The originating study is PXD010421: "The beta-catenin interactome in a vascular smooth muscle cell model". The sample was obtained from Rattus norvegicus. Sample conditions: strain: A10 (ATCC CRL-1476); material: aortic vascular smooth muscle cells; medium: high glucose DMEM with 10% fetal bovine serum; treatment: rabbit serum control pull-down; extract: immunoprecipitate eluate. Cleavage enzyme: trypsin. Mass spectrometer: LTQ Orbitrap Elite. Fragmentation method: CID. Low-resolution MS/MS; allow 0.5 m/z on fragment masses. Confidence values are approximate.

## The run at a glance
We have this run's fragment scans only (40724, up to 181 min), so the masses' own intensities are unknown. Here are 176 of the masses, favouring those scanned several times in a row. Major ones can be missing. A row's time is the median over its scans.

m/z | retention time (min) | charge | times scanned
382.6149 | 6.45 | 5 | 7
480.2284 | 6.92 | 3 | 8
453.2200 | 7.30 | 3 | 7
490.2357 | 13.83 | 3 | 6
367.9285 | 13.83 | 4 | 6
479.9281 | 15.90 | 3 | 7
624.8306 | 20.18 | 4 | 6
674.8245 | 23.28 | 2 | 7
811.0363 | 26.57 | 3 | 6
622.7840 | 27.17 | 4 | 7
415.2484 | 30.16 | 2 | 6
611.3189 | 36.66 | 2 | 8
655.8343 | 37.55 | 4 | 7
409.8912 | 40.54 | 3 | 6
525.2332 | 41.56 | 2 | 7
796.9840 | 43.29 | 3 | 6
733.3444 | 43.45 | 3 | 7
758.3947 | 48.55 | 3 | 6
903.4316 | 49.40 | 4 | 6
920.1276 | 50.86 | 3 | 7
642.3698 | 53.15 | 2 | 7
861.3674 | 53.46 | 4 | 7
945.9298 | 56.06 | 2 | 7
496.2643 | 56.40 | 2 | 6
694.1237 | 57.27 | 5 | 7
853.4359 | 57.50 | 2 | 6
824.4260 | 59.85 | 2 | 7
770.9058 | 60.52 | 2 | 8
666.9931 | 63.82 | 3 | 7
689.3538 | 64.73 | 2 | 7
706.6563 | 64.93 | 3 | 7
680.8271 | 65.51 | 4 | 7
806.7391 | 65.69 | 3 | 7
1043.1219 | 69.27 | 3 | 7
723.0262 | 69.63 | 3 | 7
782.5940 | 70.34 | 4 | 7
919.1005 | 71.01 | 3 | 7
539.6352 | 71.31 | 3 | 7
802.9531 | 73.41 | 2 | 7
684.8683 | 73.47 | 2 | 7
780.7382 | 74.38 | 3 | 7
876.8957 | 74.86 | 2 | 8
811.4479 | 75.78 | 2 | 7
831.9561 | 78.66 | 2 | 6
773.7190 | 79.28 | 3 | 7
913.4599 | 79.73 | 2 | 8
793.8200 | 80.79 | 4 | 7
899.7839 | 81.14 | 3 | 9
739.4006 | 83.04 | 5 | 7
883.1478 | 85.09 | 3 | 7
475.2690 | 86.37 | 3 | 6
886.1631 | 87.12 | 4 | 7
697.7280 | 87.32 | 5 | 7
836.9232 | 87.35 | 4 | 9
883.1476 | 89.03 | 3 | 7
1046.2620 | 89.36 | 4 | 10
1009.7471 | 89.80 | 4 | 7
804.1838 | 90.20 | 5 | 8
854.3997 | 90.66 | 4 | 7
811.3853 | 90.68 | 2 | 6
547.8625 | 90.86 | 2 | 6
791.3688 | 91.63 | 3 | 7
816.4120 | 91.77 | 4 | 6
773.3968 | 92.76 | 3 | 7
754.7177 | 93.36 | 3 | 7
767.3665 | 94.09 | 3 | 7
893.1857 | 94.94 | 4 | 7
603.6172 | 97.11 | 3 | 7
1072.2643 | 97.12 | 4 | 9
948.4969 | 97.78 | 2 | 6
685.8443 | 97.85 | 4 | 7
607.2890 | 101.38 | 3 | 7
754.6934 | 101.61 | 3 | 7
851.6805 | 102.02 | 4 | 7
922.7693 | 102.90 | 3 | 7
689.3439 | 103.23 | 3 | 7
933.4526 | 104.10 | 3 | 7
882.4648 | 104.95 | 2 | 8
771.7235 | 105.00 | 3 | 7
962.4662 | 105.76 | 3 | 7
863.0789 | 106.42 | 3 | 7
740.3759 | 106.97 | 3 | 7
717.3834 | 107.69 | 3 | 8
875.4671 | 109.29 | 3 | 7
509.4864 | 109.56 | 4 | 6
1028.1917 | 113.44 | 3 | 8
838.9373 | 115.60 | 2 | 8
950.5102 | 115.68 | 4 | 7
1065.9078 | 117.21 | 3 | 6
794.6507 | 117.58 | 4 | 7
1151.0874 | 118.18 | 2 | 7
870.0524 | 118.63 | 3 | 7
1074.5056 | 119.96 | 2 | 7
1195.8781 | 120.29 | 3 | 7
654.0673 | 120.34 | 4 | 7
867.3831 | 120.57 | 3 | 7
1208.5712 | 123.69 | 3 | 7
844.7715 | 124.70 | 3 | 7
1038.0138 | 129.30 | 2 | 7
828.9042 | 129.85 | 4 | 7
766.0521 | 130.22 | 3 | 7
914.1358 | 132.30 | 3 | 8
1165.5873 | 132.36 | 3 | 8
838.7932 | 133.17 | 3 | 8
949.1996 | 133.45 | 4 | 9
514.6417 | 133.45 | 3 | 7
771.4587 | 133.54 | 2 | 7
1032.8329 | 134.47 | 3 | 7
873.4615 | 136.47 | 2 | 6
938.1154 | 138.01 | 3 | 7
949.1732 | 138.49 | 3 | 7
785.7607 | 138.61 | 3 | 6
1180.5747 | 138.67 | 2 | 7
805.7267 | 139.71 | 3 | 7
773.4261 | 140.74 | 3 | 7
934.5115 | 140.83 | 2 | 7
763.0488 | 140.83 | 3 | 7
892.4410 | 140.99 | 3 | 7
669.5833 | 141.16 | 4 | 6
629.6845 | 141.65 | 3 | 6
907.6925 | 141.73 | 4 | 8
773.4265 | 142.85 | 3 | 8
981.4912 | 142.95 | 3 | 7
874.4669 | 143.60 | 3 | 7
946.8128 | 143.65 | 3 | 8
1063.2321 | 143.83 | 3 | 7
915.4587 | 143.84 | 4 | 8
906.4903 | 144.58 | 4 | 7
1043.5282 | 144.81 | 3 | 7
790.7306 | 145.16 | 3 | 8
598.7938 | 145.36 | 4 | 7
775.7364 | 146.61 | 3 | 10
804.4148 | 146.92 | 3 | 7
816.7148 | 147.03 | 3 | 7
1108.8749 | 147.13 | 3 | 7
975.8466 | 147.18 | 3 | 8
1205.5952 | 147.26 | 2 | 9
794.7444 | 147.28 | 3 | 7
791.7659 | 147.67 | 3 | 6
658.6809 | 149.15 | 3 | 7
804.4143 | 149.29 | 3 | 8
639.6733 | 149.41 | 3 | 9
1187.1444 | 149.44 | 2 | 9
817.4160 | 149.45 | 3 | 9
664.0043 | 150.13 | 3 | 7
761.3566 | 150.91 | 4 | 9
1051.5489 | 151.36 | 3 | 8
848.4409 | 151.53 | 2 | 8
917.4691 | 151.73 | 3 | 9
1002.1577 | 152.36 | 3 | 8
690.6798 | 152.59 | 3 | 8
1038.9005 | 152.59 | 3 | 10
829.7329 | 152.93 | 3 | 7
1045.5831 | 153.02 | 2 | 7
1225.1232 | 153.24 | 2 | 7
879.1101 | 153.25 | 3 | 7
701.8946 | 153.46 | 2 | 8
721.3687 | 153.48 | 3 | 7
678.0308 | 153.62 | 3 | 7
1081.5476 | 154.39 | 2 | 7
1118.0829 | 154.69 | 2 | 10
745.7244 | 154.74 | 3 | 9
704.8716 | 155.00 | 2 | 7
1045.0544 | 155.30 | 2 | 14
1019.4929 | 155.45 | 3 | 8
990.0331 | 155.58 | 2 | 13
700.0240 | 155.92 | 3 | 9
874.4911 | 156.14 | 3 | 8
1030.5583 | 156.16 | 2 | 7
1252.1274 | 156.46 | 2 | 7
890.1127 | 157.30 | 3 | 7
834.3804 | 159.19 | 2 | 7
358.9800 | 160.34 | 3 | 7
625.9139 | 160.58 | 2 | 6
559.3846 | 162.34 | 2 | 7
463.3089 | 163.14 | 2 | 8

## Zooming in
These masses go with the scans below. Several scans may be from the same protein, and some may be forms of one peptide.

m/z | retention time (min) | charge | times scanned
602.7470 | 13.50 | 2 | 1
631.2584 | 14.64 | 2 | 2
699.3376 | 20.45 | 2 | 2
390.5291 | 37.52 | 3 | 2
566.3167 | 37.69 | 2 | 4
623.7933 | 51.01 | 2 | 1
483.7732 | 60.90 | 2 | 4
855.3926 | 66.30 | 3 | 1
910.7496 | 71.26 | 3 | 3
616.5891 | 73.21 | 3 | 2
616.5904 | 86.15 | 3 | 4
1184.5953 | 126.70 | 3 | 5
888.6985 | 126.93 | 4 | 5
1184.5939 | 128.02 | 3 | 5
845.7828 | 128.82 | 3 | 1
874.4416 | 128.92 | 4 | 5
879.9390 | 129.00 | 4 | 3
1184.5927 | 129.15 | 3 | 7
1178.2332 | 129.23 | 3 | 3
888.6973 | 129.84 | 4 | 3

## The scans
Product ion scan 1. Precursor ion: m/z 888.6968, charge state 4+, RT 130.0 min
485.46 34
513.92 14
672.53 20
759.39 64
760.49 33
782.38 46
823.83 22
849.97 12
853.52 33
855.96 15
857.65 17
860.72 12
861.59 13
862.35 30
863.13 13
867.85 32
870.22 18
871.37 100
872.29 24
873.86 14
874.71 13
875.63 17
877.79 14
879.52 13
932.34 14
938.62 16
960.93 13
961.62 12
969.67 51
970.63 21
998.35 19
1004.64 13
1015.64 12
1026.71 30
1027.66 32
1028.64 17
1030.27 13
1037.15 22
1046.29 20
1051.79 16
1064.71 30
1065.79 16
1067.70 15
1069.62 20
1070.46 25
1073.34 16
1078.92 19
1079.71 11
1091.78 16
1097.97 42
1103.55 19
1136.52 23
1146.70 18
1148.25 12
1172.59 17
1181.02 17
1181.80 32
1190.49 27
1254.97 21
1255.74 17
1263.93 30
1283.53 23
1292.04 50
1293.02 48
Marked peaks: none
Top candidate: none found

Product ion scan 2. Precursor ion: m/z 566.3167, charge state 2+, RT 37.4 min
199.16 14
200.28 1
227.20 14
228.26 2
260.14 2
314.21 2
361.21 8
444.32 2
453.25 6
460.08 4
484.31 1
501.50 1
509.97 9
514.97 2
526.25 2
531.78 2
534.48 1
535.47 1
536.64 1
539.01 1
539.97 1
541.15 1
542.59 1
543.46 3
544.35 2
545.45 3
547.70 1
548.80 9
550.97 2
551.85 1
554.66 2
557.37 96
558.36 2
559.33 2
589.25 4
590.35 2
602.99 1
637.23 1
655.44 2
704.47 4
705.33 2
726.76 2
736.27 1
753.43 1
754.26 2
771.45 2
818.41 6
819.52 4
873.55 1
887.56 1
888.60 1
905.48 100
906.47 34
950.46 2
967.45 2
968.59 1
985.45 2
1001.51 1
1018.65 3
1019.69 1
Marked peaks: 199.16 [a2] | 227.20 [b2] | 361.21 [y3] | 444.32 [y8-H2O^2] | 453.25 [y8^2] | 509.97 [y9^2] | 543.46 [b5] | 557.37 [prec-H2O^2] | 589.25 [y5] | 590.35 [y5+i] | 655.44 [b6-NH3] | 704.47 [y6] | 705.33 [y6+i] | 754.26 [b7-NH3] | 771.45 [b7] | 818.41 [y7] | 819.52 [y7+i] | 905.48 [y8] | 906.47 [y8+i] | 1018.65 [y9] | 1019.69 [y9+i]
Top candidate: LLSNDEVTIK
Probability correct: 0.99
Source protein: RCG52996, isoform CRA_a (Tfg, Q6AYR1)

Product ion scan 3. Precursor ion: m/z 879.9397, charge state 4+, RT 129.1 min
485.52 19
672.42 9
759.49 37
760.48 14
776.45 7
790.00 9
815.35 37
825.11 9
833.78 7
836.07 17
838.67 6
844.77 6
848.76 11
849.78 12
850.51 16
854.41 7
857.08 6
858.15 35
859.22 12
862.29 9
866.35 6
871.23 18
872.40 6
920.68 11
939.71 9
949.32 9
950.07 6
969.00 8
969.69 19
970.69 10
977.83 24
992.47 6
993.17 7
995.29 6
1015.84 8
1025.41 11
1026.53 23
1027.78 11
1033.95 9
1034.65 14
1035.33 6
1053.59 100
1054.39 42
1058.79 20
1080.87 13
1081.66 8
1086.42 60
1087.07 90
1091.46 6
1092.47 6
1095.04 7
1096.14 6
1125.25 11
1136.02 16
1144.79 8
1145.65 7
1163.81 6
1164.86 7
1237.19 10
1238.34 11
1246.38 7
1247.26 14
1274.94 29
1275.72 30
Marked peaks: 485.52 [y9^2] | 672.42 [y6] | 759.49 [y7] | 760.48 [y7+i] | 939.71 [y25^3] | 969.69 [y9] | 970.69 [y9+i] | 977.83 [y26^3] | 995.29 [y18^2] | 1026.53 [y10] | 1053.59 [y29^3] | 1086.42 [y30^3] | 1237.19 [b22-H2O^2] | 1246.38 [b22^2] | 1274.94 [b23^2]
Top candidate: LFVGGLNFNTDEQALEDHFSSFGPISEVVVVK and a sodium ion in place of a proton (+21.982 Da), position not fixed by the fragments
Probability correct: 0.40
Also possible: other, 0.60
Source protein: RNA-binding protein 3 (Rbm3, Q925G0), if the peptide is right

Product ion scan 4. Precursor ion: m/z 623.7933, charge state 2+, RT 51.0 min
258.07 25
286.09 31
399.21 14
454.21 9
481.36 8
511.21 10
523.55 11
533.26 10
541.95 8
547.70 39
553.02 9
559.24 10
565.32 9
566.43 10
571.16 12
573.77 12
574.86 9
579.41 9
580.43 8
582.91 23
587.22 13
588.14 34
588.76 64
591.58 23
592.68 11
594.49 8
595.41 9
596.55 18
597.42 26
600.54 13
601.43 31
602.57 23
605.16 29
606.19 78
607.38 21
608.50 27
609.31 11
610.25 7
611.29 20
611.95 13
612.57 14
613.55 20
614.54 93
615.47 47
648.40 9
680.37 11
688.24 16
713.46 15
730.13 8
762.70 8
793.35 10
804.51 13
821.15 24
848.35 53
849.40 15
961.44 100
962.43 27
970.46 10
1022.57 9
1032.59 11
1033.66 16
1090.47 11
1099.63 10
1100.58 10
Marked peaks: 258.07 [a2] | 286.09 [b2] | 399.21 [b3] | 454.21 [y4] | 481.36 [y8^2] | 559.24 [b4] | 601.43 [y5] | 614.54 [prec-H2O^2] | 688.24 [y6] | 793.35 [b6] | 848.35 [y7] | 849.40 [y7+i] | 961.44 [y8] | 962.43 [y8+i] | 1090.47 [y9] | 1100.58 [b9]
Top candidate: [Carbamidomethyl]-VELC[Carbamidomethyl]SFSGYK
Probability correct: 0.60
Also possible: VE[Carbamidomethyl]LC[Carbamidomethyl]SFSGYK, 0.10; other, 0.30
The peaks do not settle the modification site.
Source protein: Large ribosomal subunit protein eL24 (Rpl24, P83732), if the peptide is right

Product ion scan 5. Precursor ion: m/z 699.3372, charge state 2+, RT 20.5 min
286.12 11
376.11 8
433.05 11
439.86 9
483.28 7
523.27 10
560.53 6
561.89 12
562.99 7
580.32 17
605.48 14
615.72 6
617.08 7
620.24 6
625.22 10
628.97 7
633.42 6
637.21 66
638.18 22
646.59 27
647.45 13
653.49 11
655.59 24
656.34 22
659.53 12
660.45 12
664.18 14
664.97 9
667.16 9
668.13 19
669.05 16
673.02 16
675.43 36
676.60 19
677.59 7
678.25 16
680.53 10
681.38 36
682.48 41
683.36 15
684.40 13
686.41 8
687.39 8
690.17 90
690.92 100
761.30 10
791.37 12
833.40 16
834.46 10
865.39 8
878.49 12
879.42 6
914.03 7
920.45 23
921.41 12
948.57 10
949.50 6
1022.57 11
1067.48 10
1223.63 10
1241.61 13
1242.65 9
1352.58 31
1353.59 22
Marked peaks: 286.12 [y2-NH3] | 376.11 [b3-NH3] | 620.24 [y5] | 690.17 [prec-H2O^2] | 761.30 [b7-NH3] | 791.37 [y7] | 865.39 [b8] | 1223.63 [b11]
Top candidate: YNDTLNGSTEKR
Probability correct: 0.85
Also possible: other, 0.15

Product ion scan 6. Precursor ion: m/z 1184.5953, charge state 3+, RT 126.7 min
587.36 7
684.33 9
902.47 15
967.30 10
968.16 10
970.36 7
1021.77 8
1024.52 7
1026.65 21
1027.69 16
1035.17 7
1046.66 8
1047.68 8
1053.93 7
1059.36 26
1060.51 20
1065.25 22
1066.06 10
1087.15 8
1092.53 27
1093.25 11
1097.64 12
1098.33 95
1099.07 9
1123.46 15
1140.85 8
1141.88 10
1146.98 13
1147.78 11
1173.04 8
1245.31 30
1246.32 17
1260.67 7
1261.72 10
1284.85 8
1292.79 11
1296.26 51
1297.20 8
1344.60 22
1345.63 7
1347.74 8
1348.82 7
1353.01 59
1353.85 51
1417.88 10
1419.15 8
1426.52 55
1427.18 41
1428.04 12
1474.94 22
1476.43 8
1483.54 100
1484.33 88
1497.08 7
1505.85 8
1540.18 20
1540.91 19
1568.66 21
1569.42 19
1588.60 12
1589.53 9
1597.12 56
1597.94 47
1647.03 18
Marked peaks: 587.36 [b6] | 684.33 [b7-NH3] | 902.47 [y16^2 or y24^3] | 967.30 [y17^2] | 1026.65 [y10] | 1027.69 [y10+i] | 1046.66 [b10-NH3] | 1059.36 [y19^2] | 1065.25 [y29^3] | 1098.33 [y30^3] | 1123.46 [y20^2] | 1146.98 [b20^2 or y31^3] | 1245.31 [y22^2] | 1260.67 [y12] | 1347.74 [y13] | 1348.82 [y13+i] | 1353.01 [y24^2] | 1426.52 [y25^2] | 1483.54 [y26^2] | 1540.18 [y27^2] | 1568.66 [y28^2] | 1597.12 [y29^2]
Top candidate: LFVGGLNFNTDEQALEDH[Carbamidomethyl]FSSFGPISEVVVVK
Probability correct: 0.25
Also possible: LFVGGLNFNTDEQALED[Carbamidomethyl]HFSSFGPISEVVVVK, 0.10; other, 0.65
The peaks do not settle the modification site.
Source protein: RNA-binding protein 3 (Rbm3, Q925G0), if the peptide is right

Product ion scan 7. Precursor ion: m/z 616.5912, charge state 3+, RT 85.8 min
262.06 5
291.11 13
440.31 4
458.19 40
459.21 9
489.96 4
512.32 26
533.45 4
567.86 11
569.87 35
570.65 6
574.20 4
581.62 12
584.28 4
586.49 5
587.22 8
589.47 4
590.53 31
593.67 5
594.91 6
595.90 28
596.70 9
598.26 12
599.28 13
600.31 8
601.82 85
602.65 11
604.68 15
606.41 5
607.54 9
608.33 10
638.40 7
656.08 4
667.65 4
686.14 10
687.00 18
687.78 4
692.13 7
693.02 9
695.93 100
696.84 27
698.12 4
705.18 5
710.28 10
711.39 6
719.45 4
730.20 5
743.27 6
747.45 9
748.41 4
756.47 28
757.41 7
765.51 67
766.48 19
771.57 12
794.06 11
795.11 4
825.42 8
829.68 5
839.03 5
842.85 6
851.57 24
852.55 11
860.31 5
Marked peaks: none
Top candidate: unassigned

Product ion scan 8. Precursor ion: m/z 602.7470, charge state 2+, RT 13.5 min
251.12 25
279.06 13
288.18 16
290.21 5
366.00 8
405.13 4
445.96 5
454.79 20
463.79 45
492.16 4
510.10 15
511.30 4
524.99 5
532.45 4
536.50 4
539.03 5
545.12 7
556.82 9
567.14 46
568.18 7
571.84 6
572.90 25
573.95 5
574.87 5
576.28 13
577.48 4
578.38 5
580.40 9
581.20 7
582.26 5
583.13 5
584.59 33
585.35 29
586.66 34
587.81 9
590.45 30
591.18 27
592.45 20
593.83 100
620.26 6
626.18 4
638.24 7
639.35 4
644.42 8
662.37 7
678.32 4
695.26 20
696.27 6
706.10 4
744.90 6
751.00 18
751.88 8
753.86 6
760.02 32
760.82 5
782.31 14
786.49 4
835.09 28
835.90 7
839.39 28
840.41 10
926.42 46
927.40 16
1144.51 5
Marked peaks: 251.12 [a2] | 279.06 [b2] | 290.21 [y2] | 366.00 [b3] | 405.13 [b4-H2O] | 454.79 [y9-H2O^2] | 463.79 [y9^2] | 510.10 [y4 or b5] | 567.14 [y5] | 568.18 [y5+i] | 593.83 [prec-H2O^2] | 620.26 [b6-H2O] | 638.24 [b6] | 695.26 [y6 or b7] | 782.31 [y7] | 839.39 [y8] | 840.41 [y8+i] | 926.42 [y9] | 927.40 [y9+i]
Top candidate: DYSGSQGGYDR
Probability correct: 0.99
Source protein: RNA-binding protein 3 (Rbm3, Q925G0)

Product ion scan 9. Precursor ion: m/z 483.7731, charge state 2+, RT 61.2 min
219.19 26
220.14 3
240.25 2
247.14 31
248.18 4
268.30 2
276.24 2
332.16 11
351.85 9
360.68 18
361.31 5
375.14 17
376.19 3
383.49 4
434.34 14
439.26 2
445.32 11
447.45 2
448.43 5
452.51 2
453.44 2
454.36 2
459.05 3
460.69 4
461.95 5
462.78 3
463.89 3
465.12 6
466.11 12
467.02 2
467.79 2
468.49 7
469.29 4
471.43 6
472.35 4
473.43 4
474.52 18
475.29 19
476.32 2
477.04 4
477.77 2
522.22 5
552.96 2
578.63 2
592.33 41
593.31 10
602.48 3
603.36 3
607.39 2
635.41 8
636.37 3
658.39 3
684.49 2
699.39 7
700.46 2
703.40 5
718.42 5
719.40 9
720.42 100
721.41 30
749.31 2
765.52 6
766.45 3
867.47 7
Marked peaks: 219.19 [a2] | 247.14 [b2] | 332.16 [y3] | 360.68 [y6^2] | 375.14 [b3] | 376.19 [b3+i] | 434.34 [y7^2] | 445.32 [y4] | 474.52 [prec-H2O^2] | 522.22 [b4] | 592.33 [y5] | 593.31 [y5+i] | 607.39 [a5] | 635.41 [b5] | 636.37 [b5+i] | 703.40 [y6-NH3] | 720.42 [y6] | 721.41 [y6+i] | 749.31 [b6] | 867.47 [y7]
Top candidate: VFQFLNAK
Probability correct: 0.99
Source protein: Large ribosomal subunit protein eL24 (Rpl24, P83732)

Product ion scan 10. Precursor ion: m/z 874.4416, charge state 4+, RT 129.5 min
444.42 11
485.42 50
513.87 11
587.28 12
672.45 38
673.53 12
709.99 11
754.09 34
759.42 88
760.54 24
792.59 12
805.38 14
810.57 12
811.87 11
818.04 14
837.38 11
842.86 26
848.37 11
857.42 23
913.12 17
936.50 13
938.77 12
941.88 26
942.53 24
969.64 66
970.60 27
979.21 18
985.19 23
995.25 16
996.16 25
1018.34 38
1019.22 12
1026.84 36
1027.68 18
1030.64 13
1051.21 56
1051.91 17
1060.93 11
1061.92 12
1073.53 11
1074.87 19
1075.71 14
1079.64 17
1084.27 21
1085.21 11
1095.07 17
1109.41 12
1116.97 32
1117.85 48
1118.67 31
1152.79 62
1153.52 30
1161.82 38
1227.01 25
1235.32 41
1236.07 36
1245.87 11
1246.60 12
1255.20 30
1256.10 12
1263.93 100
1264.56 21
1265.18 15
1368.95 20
Marked peaks: 444.42 [y4] | 485.42 [y9^2] | 513.87 [y10^2] | 587.28 [b6] | 672.45 [y6] | 673.53 [y6+i] | 754.09 [b14^2] | 759.42 [y7] | 760.54 [y7+i] | 848.37 [b8] | 938.77 [y17^2] | 969.64 [y9] | 970.60 [y9+i] | 995.25 [y18^2] | 1026.84 [y10] | 1027.68 [y10+i] | 1030.64 [y19^2] | 1074.87 [b19^2] | 1095.07 [y20^2] | 1117.85 [b20^2] | 1152.79 [b21-H2O^2] | 1161.82 [b21^2] | 1235.32 [b22^2] | 1263.93 [b23^2] | 1368.95 [b25^2]
Top candidate: LFVGGLNFNTDEQALEDHFSSFGPISEVVVVK
Probability correct: 0.90
Source protein: RNA-binding protein 3 (Rbm3, Q925G0)

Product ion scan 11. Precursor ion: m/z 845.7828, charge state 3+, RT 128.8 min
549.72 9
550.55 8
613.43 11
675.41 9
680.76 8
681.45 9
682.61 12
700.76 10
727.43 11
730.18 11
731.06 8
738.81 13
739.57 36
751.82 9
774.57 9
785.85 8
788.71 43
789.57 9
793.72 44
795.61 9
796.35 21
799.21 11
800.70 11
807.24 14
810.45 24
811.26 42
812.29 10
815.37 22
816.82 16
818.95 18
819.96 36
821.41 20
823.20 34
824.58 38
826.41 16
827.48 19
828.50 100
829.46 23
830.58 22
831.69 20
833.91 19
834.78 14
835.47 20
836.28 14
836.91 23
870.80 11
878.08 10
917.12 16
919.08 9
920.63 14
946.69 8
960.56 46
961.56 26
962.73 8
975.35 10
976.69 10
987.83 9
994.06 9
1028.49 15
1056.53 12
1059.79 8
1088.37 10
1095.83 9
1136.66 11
Marked peaks: none
Top candidate: unassigned

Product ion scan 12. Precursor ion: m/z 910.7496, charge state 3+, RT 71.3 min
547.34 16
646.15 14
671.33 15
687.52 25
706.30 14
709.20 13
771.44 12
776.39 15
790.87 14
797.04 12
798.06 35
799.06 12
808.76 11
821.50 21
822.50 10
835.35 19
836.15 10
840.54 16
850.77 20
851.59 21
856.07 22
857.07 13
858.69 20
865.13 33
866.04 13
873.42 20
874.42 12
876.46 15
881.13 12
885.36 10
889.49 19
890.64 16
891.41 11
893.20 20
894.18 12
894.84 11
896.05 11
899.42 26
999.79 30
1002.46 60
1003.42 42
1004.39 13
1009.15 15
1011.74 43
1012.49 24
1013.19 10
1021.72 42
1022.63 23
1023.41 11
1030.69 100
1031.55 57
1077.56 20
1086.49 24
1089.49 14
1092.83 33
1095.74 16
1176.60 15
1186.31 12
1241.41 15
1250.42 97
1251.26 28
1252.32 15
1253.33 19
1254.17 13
Marked peaks: 547.34 [y5] | 671.33 [b6] | 776.39 [y7] | 821.50 [y16^2] | 865.13 [b17^2] | 1002.46 [y9] | 1003.42 [y9+i] | 1030.69 [y20^2] | 1089.49 [b10] | 1092.83 [b21^2] | 1250.42 [b24^2]
Top candidate: LLDSLEPPGEPGPSTSIPENDTVDGR, carrying a calcium ion in place of two protons (+37.947 Da) at an undetermined site
Probability correct: 0.40
Also possible: other, 0.60
Source protein: RCG52996, isoform CRA_a (Tfg, Q6AYR1), if the peptide is right

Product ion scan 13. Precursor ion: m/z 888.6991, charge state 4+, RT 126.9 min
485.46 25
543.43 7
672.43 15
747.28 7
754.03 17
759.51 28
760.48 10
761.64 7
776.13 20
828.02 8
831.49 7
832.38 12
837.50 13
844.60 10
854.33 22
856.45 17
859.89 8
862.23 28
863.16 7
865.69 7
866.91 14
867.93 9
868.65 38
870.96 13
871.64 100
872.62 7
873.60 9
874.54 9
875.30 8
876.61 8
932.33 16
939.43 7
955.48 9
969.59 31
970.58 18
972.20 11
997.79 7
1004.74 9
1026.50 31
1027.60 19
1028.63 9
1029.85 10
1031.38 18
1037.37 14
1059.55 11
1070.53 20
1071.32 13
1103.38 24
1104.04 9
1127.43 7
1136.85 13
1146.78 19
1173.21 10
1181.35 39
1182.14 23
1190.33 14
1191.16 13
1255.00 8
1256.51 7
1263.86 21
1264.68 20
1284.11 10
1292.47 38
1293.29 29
Marked peaks: none
Top candidate: no peptide assigned

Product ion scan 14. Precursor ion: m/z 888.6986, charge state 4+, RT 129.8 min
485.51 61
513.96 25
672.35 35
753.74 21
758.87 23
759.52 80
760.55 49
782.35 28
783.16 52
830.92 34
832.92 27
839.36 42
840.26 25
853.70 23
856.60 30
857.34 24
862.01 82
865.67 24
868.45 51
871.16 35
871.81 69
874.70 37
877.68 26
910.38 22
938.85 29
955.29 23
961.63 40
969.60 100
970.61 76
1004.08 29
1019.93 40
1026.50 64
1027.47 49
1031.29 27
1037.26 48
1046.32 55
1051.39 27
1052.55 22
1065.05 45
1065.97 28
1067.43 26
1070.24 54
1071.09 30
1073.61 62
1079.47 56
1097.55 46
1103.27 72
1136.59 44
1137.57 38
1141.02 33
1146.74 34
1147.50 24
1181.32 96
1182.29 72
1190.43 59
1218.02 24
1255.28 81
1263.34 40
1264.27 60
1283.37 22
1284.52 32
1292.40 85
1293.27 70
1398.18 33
Marked peaks: none
Top candidate: no confident match

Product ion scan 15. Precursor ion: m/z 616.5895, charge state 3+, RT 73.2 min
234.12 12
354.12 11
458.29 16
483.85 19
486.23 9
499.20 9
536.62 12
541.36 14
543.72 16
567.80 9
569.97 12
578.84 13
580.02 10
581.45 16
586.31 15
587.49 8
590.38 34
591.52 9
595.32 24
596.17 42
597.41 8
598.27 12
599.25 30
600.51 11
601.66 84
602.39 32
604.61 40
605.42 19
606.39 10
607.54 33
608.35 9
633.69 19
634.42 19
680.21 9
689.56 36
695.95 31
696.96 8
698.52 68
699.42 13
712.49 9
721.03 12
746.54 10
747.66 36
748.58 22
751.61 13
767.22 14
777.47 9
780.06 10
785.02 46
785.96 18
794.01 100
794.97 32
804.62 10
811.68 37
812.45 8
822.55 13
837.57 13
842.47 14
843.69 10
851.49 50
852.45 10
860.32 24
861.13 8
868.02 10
Marked peaks: 483.85 [y10^2] | 541.36 [y11^2] | 581.45 [b5] | 634.42 [y12^2] | 747.66 [y14^2] | 767.22 [b6] | 785.02 [b15-H2O^2] | 794.01 [b15^2] | 851.49 [b16^2] | 860.32 [y16^2]
Top candidate: QEPPEE[Carbamidomethyl]DSPSSSAGMDK
Probability correct: 0.15
Also possible: [Carbamidomethyl]-QEPPEEDSPSSSAGMDK, 0.10; QEPPE[Carbamidomethyl]EDSPSSSAGMDK, 0.05; other, 0.70
The peaks do not settle the modification site.
Source protein: Fos-related antigen 2 (Fosl2, P51145), if the peptide is right

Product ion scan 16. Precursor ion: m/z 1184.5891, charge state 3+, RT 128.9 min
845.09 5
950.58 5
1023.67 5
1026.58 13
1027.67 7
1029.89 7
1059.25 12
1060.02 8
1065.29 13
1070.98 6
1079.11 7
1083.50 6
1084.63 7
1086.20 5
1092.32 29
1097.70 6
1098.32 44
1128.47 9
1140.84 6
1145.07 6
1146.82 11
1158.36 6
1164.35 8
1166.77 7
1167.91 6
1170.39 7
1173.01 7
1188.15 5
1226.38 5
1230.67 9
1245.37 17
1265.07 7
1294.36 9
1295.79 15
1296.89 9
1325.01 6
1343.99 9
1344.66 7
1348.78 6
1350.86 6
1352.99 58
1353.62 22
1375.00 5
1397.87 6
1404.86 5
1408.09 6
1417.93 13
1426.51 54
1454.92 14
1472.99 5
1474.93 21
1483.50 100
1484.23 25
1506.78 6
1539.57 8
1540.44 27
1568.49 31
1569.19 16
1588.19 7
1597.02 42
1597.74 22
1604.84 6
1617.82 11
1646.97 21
Marked peaks: 1023.67 [y18^2] | 1026.58 [y9] | 1027.67 [y9+i] | 1059.25 [y19^2] | 1083.50 [y10] | 1098.32 [y30^3] | 1230.67 [y11] | 1245.37 [y22^2] | 1295.79 [y23^2] | 1352.99 [y24^2] | 1404.86 [y13] | 1426.51 [y25^2] | 1483.50 [y26^2] | 1506.78 [b14] | 1539.57 [y27^2] | 1568.49 [y28^2] | 1597.02 [y29^2]
Top candidate: LFVGGLNFNTDEQALEDHFSSFGPISE[Carbamidomethyl]VVVVK
Probability correct: 0.35
Also possible: other, 0.65
Source protein: RNA-binding protein 3 (Rbm3, Q925G0), if the peptide is right

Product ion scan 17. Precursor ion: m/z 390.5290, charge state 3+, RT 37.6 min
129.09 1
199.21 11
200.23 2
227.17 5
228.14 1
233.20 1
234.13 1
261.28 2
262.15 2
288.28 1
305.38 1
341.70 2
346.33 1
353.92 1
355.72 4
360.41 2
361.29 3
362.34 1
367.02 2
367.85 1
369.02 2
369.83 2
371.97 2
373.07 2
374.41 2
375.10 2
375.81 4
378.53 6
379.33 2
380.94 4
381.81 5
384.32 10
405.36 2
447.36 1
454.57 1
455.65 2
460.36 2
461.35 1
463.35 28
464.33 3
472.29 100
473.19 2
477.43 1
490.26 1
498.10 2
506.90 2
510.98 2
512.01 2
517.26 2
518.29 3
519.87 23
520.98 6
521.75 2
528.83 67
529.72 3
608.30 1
Relative to scan 2, this peptide measures about 37.95 Da heavier. The peaks in common include scan 2's b2 and y3. Shifted by that mass, divided by the ion's charge: that scan's y8^2 to 472.29, y9^2 to 528.83.
Marked peaks: 199.21 [a2] | 227.17 [b2] | 355.72 [b6^2] | 361.29 [y3] | 362.34 [y3+i] | 463.35 [y8-H2O^2] | 472.29 [y8^2] | 519.87 [y9-H2O^2] | 528.83 [y9^2]
Top candidate: LLSNDEVTIK and a calcium ion in place of two protons (+37.947 Da), position not fixed by the fragments
Probability correct: 0.90
Source protein: RCG52996, isoform CRA_a (Tfg, Q6AYR1)

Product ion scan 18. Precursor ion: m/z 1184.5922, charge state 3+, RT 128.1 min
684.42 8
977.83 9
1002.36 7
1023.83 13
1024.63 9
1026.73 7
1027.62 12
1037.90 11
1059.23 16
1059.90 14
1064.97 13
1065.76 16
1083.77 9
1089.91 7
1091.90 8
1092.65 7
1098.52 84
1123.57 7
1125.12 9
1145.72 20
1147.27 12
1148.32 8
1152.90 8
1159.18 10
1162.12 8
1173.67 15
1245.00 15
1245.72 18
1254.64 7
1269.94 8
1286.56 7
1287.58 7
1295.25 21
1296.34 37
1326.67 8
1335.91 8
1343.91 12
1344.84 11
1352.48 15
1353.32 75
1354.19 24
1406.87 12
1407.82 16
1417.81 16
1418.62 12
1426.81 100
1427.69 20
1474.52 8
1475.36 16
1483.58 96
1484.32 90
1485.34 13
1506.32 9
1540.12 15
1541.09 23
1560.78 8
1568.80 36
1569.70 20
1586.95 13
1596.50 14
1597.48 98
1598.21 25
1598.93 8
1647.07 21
Marked peaks: 684.42 [b7-NH3] | 1023.83 [y18^2] | 1026.73 [y10] | 1059.23 [y19^2] | 1064.97 [y29^3] | 1123.57 [y20^2] | 1173.67 [y11] | 1245.00 [y22^2] | 1254.64 [b22-H2O^2] | 1286.56 [y23-H2O^2] | 1483.58 [y26^2] | 1540.12 [y27^2]
Top candidate: LFVGGLNFNTDEQALEDH[Carbamidomethyl]FSSFGPISEVVVVK
Probability correct: 0.15
Also possible: LFVGGLNFNTDEQALED[Carbamidomethyl]HFSSFGPISEVVVVK, 0.05; LFVGGLNFNTDEQALE[Carbamidomethyl]DHFSSFGPISEVVVVK, 0.05; LFVGGLNFNTDEQALEDHFSSFGPISE[Carbamidomethyl]VVVVK, 0.05; other, 0.70
The peaks do not settle the modification site.
Source protein: RNA-binding protein 3 (Rbm3, Q925G0), if the peptide is right

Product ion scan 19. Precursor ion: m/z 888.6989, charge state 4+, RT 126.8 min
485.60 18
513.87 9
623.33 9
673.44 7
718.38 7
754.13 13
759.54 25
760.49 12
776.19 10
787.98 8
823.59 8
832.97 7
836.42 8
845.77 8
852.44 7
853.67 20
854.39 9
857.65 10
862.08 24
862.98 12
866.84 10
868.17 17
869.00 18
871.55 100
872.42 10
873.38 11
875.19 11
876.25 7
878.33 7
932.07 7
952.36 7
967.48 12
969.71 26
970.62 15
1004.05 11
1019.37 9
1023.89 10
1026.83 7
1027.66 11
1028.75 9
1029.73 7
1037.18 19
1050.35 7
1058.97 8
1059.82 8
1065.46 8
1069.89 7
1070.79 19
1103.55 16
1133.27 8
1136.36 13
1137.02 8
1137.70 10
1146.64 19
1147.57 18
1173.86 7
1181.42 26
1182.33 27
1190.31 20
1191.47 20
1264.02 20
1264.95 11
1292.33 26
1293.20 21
Marked peaks: 513.87 [y10^2] | 673.44 [a7] | 759.54 [y7] | 760.49 [y7+i] | 875.19 [b16^2] | 967.48 [y17^2] | 969.71 [y9] | 970.62 [y9+i] | 1023.89 [y18^2] | 1137.70 [b20-H2O^2] | 1146.64 [b20^2] | 1173.86 [y11] | 1190.31 [b21^2] | 1292.33 [b23^2]
Top candidate: LFVGGLNFNTDEQALEDH[Carbamidomethyl]FSSFGPISEVVVVK
Probability correct: 0.25
Also possible: LFVGGLNFNTDEQALED[Carbamidomethyl]HFSSFGPISEVVVVK, 0.05; LFVGGLNFNTDEQALE[Carbamidomethyl]DHFSSFGPISEVVVVK, 0.05; other, 0.65
The peaks do not settle the modification site.
Source protein: RNA-binding protein 3 (Rbm3, Q925G0), if the peptide is right

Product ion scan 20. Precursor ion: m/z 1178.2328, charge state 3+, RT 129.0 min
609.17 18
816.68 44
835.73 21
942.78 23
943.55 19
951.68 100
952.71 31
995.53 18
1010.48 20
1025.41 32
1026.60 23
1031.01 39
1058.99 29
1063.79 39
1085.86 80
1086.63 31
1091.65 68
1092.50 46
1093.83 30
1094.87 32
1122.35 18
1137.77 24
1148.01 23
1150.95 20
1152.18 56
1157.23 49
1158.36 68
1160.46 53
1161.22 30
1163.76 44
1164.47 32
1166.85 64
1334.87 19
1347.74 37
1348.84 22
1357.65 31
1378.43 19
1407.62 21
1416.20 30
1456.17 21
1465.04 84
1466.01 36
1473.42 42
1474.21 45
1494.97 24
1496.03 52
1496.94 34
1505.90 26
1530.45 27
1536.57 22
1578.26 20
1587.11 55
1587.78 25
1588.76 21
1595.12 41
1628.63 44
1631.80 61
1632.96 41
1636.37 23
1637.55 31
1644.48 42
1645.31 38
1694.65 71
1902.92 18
Marked peaks: 816.68 [y15^2] | 951.68 [b17^2] | 1031.01 [y19^2] | 1091.65 [y30^3] | 1093.83 [b19^2] | 1094.87 [y20^2] | 1347.74 [y13] | 1348.84 [y13+i] | 1407.62 [y25-H2O^2] | 1473.42 [y26^2 or b13] | 1494.97 [y14] | 1496.03 [b27^2] | 1530.45 [y27^2] | 1536.57 [b28-H2O^2 or b28-NH3^2] | 1578.26 [y29-H2O^2] | 1587.11 [y29^2] | 1595.12 [b29^2] | 1631.80 [y15] | 1632.96 [y15+i] | 1644.48 [b30^2]
Top candidate: LFVGGLNFNTDEQALEDHFSSFGPISEVVVVK and a calcium ion in place of two protons (+37.947 Da), position not fixed by the fragments
Probability correct: 0.40
Also possible: other, 0.60
Source protein: RNA-binding protein 3 (Rbm3, Q925G0), if the peptide is right

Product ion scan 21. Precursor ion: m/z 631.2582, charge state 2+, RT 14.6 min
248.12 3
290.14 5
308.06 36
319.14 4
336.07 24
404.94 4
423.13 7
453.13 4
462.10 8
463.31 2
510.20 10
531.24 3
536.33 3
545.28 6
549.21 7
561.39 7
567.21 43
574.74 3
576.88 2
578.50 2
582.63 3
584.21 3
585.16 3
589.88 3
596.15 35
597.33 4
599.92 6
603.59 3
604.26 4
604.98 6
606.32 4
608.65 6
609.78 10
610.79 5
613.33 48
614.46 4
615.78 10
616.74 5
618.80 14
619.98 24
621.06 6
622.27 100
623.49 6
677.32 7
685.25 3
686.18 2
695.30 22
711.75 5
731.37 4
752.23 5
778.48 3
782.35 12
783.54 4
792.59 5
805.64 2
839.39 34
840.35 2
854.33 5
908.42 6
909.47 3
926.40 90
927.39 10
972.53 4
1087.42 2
Against scan 8, this peptide measures about 57.02 Da heavier. The peaks in common include scan 8's y2, y5, y7, y8 and y9. Shifted by that mass: scan 8's b2 to 336.07, b3 to 423.13.
Marked peaks: 290.14 [y2] | 308.06 [a2] | 336.07 [b2] | 423.13 [b3] | 453.13 [y3] | 462.10 [b4-H2O] | 510.20 [y4] | 545.28 [y10^2] | 567.21 [y5] | 622.27 [prec-H2O^2] | 695.30 [y6 or b6] | 752.23 [b7] | 782.35 [y7] | 783.54 [y7+i] | 839.39 [y8] | 840.35 [y8+i] | 908.42 [y9-H2O] | 909.47 [y9-H2O+i] | 926.40 [y9] | 927.39 [y9+i] | 1087.42 [b10]
Top candidate: [Carbamidomethyl]-DYSGSQGGYDR
Probability correct: 0.55
Also possible: D[Carbamidomethyl]YSGSQGGYDR, 0.35; other, 0.10
The peaks do not settle the modification site.
Source protein: RNA-binding protein 3 (Rbm3, Q925G0)

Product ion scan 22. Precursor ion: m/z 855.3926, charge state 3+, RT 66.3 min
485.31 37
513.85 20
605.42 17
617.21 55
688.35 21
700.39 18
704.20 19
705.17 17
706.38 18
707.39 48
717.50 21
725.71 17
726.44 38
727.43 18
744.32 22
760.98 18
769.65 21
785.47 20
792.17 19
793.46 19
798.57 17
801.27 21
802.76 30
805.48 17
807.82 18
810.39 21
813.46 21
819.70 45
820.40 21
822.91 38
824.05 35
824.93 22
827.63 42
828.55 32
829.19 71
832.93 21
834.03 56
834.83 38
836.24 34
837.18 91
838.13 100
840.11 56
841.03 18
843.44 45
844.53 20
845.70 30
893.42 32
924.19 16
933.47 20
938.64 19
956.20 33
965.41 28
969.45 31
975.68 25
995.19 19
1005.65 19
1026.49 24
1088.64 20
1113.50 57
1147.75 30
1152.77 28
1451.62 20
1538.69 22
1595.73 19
Marked peaks: 485.31 [y9^2] | 513.85 [y10^2] | 617.21 [y5] | 688.35 [y6] | 717.50 [b13-H2O^2] | 726.44 [b13^2] | 760.98 [b14-H2O^2] | 798.57 [b15^2] | 836.24 [y16^2] | 838.13 [b16-H2O^2] | 893.42 [b8] | 965.41 [b19-H2O^2] | 969.45 [y9] | 995.19 [y19^2] | 1026.49 [y10] | 1113.50 [y11] | 1147.75 [y22^2] | 1451.62 [b13] | 1538.69 [b14] | 1595.73 [b15]
Top candidate: [Carbamidomethyl]-NVM[Oxidation]SAFGLTDDQVSGPPSAPTEDR
Probability correct: 0.30
Also possible: other, 0.70
Source protein: RCG52996, isoform CRA_a (Tfg, Q6AYR1), if the peptide is right

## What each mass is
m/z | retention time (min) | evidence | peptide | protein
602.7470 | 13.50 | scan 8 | DYSGSQGGYDR | Rbm3
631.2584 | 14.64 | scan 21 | [Carbamidomethyl]-DYSGSQGGYDR (site uncertain) | Rbm3
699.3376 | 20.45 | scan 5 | YNDTLNGSTEKR | -
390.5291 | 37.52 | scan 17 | LLSNDEVTIK plus a calcium ion in place of two protons (+37.947 Da), site not determined | Tfg
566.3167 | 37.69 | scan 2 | LLSNDEVTIK | Tfg
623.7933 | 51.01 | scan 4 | [Carbamidomethyl]-VELC[Carbamidomethyl]SFSGYK (uncertain) | Rpl24, if the peptide is right
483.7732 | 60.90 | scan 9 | VFQFLNAK | Rpl24
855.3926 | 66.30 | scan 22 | [Carbamidomethyl]-NVM[Oxidation]SAFGLTDDQVSGPPSAPTEDR (only a guess) | Tfg, if the peptide is right
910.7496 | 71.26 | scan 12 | LLDSLEPPGEPGPSTSIPENDTVDGR plus a calcium ion in place of two protons (+37.947 Da), site not determined (only a guess) | Tfg, if the peptide is right
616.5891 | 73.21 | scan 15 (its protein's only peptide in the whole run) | QEPPEE[Carbamidomethyl]DSPSSSAGMDK (only a guess) | Fosl2, if the peptide is right (rests on one peptide)
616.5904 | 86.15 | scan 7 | unknown | -
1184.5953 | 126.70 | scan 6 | LFVGGLNFNTDEQALEDH[Carbamidomethyl]FSSFGPISEVVVVK (only a guess) | Rbm3, if the peptide is right
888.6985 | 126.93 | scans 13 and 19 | LFVGGLNFNTDEQALEDH[Carbamidomethyl]FSSFGPISEVVVVK (only a guess) | Rbm3, if the peptide is right
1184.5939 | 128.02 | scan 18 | LFVGGLNFNTDEQALEDH[Carbamidomethyl]FSSFGPISEVVVVK (only a guess) | Rbm3, if the peptide is right
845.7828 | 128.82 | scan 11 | unknown | -
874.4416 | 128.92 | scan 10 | LFVGGLNFNTDEQALEDHFSSFGPISEVVVVK | Rbm3
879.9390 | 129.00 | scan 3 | LFVGGLNFNTDEQALEDHFSSFGPISEVVVVK plus a sodium ion in place of a proton (+21.982 Da), site not determined (only a guess) | Rbm3, if the peptide is right
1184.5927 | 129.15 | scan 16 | LFVGGLNFNTDEQALEDHFSSFGPISE[Carbamidomethyl]VVVVK (only a guess) | Rbm3, if the peptide is right
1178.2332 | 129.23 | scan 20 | LFVGGLNFNTDEQALEDHFSSFGPISEVVVVK with a calcium ion in place of two protons (+37.947 Da) (unlocalised) (only a guess) | Rbm3, if the peptide is right
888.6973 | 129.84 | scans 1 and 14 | unknown | -

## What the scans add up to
- Scans 8, 10 and 21: 2 peptides of RNA-binding protein 3 (Rbm3, Q925G0). These scans cover residues 8-39 and 133-143 of its 155 residues. Scans 3, 6, 16, 18, 19 and 20 may belong here too.